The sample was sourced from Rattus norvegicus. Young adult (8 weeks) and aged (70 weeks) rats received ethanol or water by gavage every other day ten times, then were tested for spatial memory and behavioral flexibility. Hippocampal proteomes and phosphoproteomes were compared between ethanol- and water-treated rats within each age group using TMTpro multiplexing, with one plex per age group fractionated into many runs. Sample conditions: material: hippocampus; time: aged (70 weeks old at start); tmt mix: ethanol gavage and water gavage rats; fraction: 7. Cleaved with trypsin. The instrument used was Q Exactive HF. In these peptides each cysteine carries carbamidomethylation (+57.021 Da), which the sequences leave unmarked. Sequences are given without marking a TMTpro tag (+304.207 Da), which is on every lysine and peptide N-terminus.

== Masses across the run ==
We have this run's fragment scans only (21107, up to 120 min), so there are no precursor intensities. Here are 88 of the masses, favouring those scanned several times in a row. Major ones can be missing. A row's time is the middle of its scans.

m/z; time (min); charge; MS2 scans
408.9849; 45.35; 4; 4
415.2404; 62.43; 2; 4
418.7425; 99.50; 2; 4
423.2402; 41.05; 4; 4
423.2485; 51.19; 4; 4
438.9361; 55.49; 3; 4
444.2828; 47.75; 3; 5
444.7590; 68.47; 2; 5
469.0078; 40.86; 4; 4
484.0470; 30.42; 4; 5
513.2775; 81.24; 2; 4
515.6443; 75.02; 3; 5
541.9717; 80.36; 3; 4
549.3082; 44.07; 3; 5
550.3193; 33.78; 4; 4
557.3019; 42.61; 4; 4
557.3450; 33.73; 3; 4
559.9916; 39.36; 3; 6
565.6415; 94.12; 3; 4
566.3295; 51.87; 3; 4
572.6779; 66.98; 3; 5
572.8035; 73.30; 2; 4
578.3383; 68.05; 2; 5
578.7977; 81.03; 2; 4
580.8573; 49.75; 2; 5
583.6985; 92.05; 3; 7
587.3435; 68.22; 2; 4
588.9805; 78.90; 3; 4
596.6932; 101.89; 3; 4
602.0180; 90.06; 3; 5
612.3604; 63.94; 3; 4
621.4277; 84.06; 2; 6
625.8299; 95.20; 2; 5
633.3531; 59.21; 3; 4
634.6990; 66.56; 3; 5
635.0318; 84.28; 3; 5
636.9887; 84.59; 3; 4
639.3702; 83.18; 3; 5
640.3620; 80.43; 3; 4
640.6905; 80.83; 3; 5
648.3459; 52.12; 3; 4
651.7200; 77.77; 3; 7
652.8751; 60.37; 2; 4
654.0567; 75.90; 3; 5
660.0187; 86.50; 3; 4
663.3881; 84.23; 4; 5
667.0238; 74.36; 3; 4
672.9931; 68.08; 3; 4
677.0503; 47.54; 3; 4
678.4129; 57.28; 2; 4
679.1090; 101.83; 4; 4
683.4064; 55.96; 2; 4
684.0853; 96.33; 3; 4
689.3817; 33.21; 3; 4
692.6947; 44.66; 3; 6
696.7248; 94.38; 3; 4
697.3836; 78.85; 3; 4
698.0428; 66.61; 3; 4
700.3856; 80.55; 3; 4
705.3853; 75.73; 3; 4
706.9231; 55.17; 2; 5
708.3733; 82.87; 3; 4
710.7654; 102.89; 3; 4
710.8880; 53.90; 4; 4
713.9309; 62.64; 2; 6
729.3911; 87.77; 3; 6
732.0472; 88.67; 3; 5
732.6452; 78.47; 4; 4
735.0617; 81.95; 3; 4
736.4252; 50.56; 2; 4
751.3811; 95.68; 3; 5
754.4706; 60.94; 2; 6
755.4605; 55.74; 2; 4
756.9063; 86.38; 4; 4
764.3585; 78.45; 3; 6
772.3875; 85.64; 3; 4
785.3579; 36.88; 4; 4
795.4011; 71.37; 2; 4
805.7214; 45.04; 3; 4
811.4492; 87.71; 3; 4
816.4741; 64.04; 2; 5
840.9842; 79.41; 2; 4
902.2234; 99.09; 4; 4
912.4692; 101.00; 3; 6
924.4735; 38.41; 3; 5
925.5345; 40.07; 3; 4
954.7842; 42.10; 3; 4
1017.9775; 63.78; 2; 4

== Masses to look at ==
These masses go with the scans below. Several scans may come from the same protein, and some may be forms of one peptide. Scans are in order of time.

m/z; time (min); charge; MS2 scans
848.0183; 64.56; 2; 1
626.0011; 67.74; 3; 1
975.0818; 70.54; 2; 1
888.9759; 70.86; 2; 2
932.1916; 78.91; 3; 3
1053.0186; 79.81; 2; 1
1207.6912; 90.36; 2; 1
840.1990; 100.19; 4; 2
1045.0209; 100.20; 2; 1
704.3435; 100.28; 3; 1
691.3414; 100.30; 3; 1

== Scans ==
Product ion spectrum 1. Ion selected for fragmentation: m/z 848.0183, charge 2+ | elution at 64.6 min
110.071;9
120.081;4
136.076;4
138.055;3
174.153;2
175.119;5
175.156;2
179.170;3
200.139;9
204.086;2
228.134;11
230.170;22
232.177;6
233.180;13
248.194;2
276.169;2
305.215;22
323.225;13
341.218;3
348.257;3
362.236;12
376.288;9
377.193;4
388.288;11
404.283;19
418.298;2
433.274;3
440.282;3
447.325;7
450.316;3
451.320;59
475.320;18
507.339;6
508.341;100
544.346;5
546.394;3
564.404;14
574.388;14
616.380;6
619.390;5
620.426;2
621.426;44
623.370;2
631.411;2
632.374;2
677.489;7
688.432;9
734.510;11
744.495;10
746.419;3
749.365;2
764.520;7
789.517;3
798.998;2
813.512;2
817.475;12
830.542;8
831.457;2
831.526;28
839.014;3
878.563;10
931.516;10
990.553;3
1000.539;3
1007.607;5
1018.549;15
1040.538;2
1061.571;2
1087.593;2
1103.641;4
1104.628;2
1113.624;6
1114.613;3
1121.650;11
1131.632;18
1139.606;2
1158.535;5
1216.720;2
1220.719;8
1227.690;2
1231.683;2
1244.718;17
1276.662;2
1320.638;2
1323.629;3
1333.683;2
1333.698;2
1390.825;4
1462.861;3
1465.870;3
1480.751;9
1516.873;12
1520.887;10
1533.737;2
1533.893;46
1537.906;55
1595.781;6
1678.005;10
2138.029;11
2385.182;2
Interpretation: GIVNENSLIK
Assignment confidence: high
What each peak is: y1 (451.320); y2 (564.404); y3 (677.489); y4 (764.520); y5 (878.563); y6 (1007.607); y7 (1121.650); y8 (1220.719); b1 (362.236); b2 (475.320); b3 (574.388); b4 (688.432); b5 (817.475); b6 (931.516); b7 (1018.549); b8 (1131.632); b9 (1244.718); y7-H2O (1103.641); y7-NH3 (1104.628); b7-H2O (1000.539); b8-H2O (1113.624); b8-NH3 (1114.613); b9-NH3 (1227.690); a2 (447.325); a3 (546.394); a7 (990.553); a9 (1216.720); prec-H2O^2 (839.014); intact tag (305.215)

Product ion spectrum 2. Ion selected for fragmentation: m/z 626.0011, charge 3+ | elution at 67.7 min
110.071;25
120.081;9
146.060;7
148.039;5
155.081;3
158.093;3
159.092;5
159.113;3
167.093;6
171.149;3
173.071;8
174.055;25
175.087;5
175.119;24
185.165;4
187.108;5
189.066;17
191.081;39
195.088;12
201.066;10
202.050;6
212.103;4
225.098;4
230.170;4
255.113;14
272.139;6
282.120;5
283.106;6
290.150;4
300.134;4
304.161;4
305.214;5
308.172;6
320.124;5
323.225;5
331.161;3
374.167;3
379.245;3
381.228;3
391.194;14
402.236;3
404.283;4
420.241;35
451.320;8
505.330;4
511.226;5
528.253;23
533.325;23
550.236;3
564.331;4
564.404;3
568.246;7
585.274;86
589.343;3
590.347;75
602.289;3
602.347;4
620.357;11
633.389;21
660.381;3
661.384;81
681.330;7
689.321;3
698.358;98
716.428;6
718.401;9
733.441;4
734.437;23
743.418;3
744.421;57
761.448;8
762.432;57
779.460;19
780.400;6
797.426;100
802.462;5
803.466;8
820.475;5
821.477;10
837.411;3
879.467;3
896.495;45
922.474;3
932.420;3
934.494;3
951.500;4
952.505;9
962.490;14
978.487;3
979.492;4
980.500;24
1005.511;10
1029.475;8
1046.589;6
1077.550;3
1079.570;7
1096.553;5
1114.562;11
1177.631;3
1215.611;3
Interpretation: ATSVALPGWSPSENR
Assignment confidence: fairly high
What each peak is: y1 (175.119); y5 (602.289); y6 (689.321); y8 (932.420); y9 (1029.475); b3 (564.331); b5 (734.437); y1-NH3 (158.093); b5-H2O (716.428); Imm-W (159.092); intact tag (305.214)

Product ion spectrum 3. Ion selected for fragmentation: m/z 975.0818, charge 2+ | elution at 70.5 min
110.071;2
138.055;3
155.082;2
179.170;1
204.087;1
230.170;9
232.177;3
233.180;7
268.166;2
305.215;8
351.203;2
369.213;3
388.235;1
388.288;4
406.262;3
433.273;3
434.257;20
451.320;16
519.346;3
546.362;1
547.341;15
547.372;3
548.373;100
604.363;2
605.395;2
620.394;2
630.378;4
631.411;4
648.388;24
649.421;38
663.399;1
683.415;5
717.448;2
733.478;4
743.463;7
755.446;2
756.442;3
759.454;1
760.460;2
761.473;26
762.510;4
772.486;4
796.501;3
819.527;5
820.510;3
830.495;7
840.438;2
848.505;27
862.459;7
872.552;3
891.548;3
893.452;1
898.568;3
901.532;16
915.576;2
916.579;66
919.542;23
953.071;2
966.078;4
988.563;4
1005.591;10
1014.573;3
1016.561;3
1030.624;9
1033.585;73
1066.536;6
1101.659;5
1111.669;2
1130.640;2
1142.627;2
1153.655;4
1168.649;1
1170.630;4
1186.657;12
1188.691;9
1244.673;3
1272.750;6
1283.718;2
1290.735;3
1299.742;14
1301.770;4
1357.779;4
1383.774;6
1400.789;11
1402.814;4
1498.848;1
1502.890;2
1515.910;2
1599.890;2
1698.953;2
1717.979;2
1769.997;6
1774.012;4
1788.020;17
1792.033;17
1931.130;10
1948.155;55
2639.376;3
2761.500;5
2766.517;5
Interpretation: ELTLSANPGITPK
Assignment confidence: high
What each peak is: y1 (451.320); y2 (548.373); y3 (649.421); y4 (762.510); y5 (819.527); y6 (916.579); y7 (1030.624); y8 (1101.659); y9 (1188.691); y10 (1301.770); y11 (1402.814); y12 (1515.910); b1 (434.257); b2 (547.341); b3 (648.388); b4 (761.473); b5 (848.505); b6 (919.542); b7 (1033.585); b8 (1130.640); b12 (1498.848); y3-H2O (631.411); y6-H2O (898.568); b3-H2O (630.378); b4-H2O (743.463); b5-H2O (830.495); b6-H2O (901.532); b7-NH3 (1016.561); b9-NH3 (1170.630); b10-NH3 (1283.718); b11-H2O (1383.774); a1 (406.262); a2 (519.346); a3 (620.394); a4 (733.478); a5 (820.510); a6 (891.548); a7 (1005.591); prec-H2O^2 (966.078); PG internal (155.082); PGI internal (268.166); PGIT internal (369.213); intact tag (305.215)

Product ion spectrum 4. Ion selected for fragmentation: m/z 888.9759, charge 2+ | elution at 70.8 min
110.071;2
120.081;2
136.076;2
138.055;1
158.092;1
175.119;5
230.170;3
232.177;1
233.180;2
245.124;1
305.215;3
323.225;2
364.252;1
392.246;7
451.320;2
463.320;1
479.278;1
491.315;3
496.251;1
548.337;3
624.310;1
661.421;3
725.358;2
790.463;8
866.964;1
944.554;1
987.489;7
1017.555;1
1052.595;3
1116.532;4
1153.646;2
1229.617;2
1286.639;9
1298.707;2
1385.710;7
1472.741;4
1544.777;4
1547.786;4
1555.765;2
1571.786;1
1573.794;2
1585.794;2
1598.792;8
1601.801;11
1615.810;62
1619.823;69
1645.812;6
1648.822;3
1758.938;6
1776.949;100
Interpretation: SVGLEVYTQSFSR
Assignment confidence: high
What each peak is: y1 (175.119); y4 (496.251); y5 (624.310); y6 (725.358); y8 (987.489); y9 (1116.532); y10 (1229.617); y11 (1286.639); y12 (1385.710); b1 (392.246); b2 (491.315); b3 (548.337); b4 (661.421); b5 (790.463); b7 (1052.595); b8 (1153.646); y1-NH3 (158.092); y2-NH3 (245.124); b12-NH3 (1585.794); a1 (364.252); a2 (463.320); prec (1776.949); Imm-F (120.081); Imm-Y (136.076); intact tag (305.215)

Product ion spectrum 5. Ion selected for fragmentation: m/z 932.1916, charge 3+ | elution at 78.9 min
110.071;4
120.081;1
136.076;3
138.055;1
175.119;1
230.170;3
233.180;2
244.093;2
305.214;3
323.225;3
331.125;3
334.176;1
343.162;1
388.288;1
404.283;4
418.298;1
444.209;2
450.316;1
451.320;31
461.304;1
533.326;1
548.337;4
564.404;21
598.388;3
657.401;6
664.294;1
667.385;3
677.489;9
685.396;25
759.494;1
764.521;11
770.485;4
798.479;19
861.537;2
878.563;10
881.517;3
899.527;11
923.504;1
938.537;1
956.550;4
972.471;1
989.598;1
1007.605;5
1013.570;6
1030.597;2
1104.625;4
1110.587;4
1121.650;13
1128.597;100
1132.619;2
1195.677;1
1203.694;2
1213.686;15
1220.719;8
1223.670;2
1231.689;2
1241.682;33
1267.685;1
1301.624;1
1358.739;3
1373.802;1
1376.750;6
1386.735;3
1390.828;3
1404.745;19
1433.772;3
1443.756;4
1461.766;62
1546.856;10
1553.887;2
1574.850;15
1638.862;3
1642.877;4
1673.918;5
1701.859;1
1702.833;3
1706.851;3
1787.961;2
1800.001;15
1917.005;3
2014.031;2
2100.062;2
Compared with scan 1, this peptide measures about 1099.53 Da heavier. Shared peaks include scan 1's y1, y2, y3, y4, y5, y6, y7 and y8. Shifted by that mass: that scan's b1 to 1461.766 (b12 here), b2 to 1574.850 (b13 here), b3 to 1673.918 (b14 here), b4 to 1787.961 (b15 here), b5 to 1917.005 (b16 here).
Interpretation: VGSHITGGDIYGIVNENSLIK
Assignment confidence: high
What each peak is: y1 (451.320); y2 (564.404); y3 (677.489); y4 (764.521); y5 (878.563); y6 (1007.605); y7 (1121.650); y8 (1220.719); y10 (1390.828); y11 (1553.887); b1 (404.283); b2 (461.304); b3 (548.337); b4 (685.396); b5 (798.479); b6 (899.527); b7 (956.550); b8 (1013.570); b9 (1128.597); b10 (1241.682); b11 (1404.745); b12 (1461.766); b13 (1574.850); b14 (1673.918); b15 (1787.961); b16 (1917.005); y5-NH3 (861.537); y6-H2O (989.598); y7-NH3 (1104.625); y8-NH3 (1203.694); y10-NH3 (1373.802); b4-H2O (667.385); b6-H2O (881.517); b7-H2O (938.537); b9-H2O (1110.587); b10-H2O (1223.670); b11-H2O (1386.735); b12-H2O (1443.756); b17-NH3 (2014.031); b18-H2O (2100.062); a4 (657.401); a5 (770.485); a10 (1213.686); a11 (1376.750); a12 (1433.772); a13 (1546.856); NE internal (244.093); ENS internal (331.125); IYG internal (334.176); VNE internal (343.162); ENSL internal (444.209); Imm-H (110.071); Imm-Y (136.076); intact tag (305.214)

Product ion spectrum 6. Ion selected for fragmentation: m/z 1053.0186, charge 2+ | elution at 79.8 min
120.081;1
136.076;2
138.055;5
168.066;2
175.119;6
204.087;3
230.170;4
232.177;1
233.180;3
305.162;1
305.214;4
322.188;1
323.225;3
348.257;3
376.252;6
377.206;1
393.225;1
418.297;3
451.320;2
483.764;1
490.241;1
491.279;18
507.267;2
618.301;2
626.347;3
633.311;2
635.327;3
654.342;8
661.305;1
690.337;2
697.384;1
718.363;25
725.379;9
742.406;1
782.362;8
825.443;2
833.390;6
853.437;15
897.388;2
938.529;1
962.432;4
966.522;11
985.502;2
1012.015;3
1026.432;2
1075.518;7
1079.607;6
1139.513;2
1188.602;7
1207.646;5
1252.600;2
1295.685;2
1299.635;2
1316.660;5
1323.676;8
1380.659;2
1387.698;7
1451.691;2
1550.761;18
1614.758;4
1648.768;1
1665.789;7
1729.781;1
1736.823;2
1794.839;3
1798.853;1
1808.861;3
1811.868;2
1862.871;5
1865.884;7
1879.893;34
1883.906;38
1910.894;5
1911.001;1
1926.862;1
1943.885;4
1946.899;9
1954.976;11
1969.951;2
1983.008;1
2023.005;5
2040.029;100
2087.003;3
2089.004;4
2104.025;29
Interpretation: ADYAQLLEDM[+15.9949]QNAFR
Assignment confidence: high
What each peak is: y1 (175.119); y2 (322.188); y3 (393.225); y4 (507.267); y5 (635.327); y6 (782.362); y7 (897.388); y8 (1026.432); y9 (1139.513); y10 (1252.600); y11 (1380.659); y12 (1451.691); y13 (1614.758); y14 (1729.781); b1 (376.252); b2 (491.279); b3 (654.342); b4 (725.379); b5 (853.437); b6 (966.522); b7 (1079.607); b9 (1323.676); y2-NH3 (305.162); y4-NH3 (490.241); y5-NH3 (618.301); y6-CH4SO (718.363); y7-CH4SO (833.390); y8-CH4SO (962.432); y9-CH4SO (1075.518); y10-CH4SO (1188.602); y11-CH4SO (1316.660); y12-CH4SO (1387.698); y13-CH4SO (1550.761); y14-CH4SO (1665.789); a1 (348.257); a3 (626.347); a4 (697.384); a5 (825.443); a6 (938.529); a9 (1295.685); Imm-F (120.081); Imm-Y (136.076); intact tag (305.214)

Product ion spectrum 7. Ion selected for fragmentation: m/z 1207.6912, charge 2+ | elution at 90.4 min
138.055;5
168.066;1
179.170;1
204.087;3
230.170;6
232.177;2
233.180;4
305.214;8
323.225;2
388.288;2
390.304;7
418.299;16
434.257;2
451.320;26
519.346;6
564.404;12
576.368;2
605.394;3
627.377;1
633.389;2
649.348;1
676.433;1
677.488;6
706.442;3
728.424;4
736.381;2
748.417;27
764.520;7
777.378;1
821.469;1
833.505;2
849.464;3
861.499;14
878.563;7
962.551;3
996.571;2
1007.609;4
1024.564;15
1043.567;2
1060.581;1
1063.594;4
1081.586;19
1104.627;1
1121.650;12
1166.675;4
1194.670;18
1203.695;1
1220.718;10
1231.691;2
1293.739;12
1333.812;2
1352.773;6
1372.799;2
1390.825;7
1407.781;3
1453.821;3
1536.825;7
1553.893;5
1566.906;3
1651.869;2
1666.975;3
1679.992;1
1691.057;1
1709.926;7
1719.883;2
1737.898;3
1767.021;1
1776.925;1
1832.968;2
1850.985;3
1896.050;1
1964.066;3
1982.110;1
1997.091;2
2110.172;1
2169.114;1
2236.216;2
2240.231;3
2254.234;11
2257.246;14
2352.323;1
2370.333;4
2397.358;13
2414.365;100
Compared with scan 5, this peptide measures about 380.19 Da lighter. Recurring here: scan 5's y3, y4, y5, y6, y7, y8, y10 and y11. Shifted by that mass: scan 5's b5 to 418.299 (b1 here), b6 to 519.346 (b2 here), b7 to 576.368 (b3 here), b8 to 633.389 (b4 here), b9 to 748.417 (b5 here).
Interpretation: ITGGDIYGIVNENSLIK
Assignment confidence: high
What each peak is: y1 (451.320); y2 (564.404); y3 (677.488); y4 (764.520); y5 (878.563); y6 (1007.609); y7 (1121.650); y8 (1220.718); y9 (1333.812); y10 (1390.825); y11 (1553.893); y12 (1666.975); y15 (1896.050); y16 (1997.091); b1 (418.299); b2 (519.346); b3 (576.368); b4 (633.389); b5 (748.417); b6 (861.499); b7 (1024.564); b8 (1081.586); b9 (1194.670); b10 (1293.739); b11 (1407.781); b12 (1536.825); b14 (1737.898); b15 (1850.985); b16 (1964.066); y7-NH3 (1104.627); y8-NH3 (1203.695); b14-H2O (1719.883); b15-H2O (1832.968); a1 (390.304); a4 (605.394); a6 (833.505); a7 (996.571); a9 (1166.675); prec (2414.365); intact tag (305.214)

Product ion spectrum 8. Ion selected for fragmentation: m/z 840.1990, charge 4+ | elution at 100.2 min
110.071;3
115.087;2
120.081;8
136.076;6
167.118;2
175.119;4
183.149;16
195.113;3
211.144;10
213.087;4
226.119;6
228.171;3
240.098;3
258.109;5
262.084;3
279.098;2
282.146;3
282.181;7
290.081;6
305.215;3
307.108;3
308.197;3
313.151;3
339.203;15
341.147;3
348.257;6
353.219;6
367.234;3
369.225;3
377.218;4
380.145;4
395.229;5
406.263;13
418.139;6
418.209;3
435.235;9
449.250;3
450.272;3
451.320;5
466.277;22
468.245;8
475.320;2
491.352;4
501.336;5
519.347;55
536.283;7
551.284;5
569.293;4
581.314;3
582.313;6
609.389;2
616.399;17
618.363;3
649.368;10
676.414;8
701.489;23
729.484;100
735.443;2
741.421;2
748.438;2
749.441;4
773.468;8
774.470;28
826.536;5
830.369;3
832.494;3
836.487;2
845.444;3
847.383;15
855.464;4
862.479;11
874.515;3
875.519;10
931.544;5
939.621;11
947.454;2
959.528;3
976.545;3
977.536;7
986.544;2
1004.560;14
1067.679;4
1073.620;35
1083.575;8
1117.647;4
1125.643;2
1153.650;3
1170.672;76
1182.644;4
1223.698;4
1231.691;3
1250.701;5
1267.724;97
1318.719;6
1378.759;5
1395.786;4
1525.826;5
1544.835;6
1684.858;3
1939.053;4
Interpretation: TLPIPLQETYDVCEQPPPLNVLTPYR
Assignment confidence: high
What each peak is: y1 (175.119); y3 (435.235); y4 (536.283); y5 (649.368); y6 (748.438); y7 (862.479); b1 (406.263); b2 (519.347); b3 (616.399); b4 (729.484); b5 (826.536); b6 (939.621); b7 (1067.679); y3-NH3 (418.209); b2-H2O (501.336); a2 (491.352); a4 (701.489); PIP internal (308.197); PLQ internal (339.203); TYD internal (380.145); CEQ internal (418.139); PLQE internal (468.245); PLQET internal (569.293); PPPLNV internal (618.363); Imm-Y (136.076); intact tag (305.215)

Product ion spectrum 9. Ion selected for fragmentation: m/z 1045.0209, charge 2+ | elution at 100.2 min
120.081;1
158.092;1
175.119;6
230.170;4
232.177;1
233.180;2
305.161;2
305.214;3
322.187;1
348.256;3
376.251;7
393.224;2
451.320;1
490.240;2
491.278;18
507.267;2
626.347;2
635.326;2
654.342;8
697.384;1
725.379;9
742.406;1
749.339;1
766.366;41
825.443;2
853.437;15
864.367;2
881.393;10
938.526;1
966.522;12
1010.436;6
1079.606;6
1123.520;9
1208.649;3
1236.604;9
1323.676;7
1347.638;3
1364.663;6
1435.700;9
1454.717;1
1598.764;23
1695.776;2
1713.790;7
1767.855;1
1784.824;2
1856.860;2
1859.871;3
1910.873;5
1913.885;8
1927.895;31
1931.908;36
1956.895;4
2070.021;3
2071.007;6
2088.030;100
Against scan 6, the neutral mass is about 16.00 Da lighter. Shared peaks include that scan's b6, b7, b9, y1, y2, y3, y4 and y5. Moved by the same mass: scan 6's y6 to 766.366, y7 to 881.393, y8 to 1010.436, y9 to 1123.520, y10 to 1236.604.
Interpretation: ADYAQLLEDMQNAFR
Assignment confidence: high
What each peak is: y1 (175.119); y2 (322.187); y3 (393.224); y4 (507.267); y5 (635.326); y6 (766.366); y7 (881.393); y8 (1010.436); y9 (1123.520); y10 (1236.604); y11 (1364.663); y12 (1435.700); y13 (1598.764); y14 (1713.790); b1 (376.251); b2 (491.278); b3 (654.342); b4 (725.379); b5 (853.437); b6 (966.522); b7 (1079.606); b8 (1208.649); b9 (1323.676); b10 (1454.717); b13 (1767.855); y1-NH3 (158.092); y2-NH3 (305.161); y4-NH3 (490.240); y6-NH3 (749.339); y7-NH3 (864.367); y11-NH3 (1347.638); y14-H2O (1695.776); a1 (348.256); a3 (626.347); a4 (697.384); a5 (825.443); a6 (938.526); Imm-F (120.081); intact tag (305.214)

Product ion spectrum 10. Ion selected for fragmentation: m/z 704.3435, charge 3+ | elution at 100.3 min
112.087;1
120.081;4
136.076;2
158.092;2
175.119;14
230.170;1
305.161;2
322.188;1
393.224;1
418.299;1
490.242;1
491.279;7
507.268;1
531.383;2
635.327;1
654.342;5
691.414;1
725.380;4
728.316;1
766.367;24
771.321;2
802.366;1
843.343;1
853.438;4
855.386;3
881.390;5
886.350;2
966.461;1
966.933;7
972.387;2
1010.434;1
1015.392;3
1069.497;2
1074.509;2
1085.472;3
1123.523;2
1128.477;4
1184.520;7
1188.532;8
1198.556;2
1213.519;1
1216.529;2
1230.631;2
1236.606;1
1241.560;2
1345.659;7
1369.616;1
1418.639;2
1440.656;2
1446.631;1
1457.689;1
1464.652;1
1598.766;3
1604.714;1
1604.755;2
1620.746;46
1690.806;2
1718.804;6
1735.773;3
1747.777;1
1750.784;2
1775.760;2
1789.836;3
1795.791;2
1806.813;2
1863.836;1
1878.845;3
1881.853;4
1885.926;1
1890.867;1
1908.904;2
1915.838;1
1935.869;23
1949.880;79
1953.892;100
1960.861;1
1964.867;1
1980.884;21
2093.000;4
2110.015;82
Interpretation: none found

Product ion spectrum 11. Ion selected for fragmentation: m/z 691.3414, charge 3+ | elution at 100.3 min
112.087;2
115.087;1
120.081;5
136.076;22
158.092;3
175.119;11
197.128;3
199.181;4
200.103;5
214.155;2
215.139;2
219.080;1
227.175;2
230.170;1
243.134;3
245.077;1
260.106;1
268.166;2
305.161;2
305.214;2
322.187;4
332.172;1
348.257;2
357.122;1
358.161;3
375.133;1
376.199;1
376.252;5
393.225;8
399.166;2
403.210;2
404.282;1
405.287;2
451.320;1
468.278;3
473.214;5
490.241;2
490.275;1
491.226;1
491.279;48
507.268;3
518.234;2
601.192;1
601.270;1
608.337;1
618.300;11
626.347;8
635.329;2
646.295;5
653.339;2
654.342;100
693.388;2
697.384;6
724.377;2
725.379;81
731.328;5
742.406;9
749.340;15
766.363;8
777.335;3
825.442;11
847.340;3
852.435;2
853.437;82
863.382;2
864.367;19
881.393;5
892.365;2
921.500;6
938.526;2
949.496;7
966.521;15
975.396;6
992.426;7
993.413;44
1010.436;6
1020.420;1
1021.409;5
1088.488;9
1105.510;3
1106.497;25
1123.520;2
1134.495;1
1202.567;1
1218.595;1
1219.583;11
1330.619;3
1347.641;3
Interpretation: none found

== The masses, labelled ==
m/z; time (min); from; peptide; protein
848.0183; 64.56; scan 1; GIVNENSLIK; Atp6v1a
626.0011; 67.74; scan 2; ATSVALPGWSPSENR; Pkn2
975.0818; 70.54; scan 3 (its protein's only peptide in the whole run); ELTLSANPGITPK; Lrrc73 (rests on one peptide)
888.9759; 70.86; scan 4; SVGLEVYTQSFSR; Gpaa1
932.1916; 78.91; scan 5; VGSHITGGDIYGIVNENSLIK; Atp6v1a
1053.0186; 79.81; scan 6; ADYAQLLEDM[+15.9949]QNAFR; Atp6v1a
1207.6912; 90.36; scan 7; ITGGDIYGIVNENSLIK; Atp6v1a
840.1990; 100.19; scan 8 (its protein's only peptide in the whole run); TLPIPLQETYDVCEQPPPLNVLTPYR; Wasf1 (rests on one peptide)
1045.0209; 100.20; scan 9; ADYAQLLEDMQNAFR; Atp6v1a
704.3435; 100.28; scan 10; not assigned; -
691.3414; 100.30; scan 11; not assigned; -

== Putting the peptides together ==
- Scans 1, 5, 6, 7 and 9: 4 peptides of V-type proton ATPase catalytic subunit A (Atp6v1a, A0A1W2Q641). These scans cover residues 189-209 and 645-659 of its 663 residues.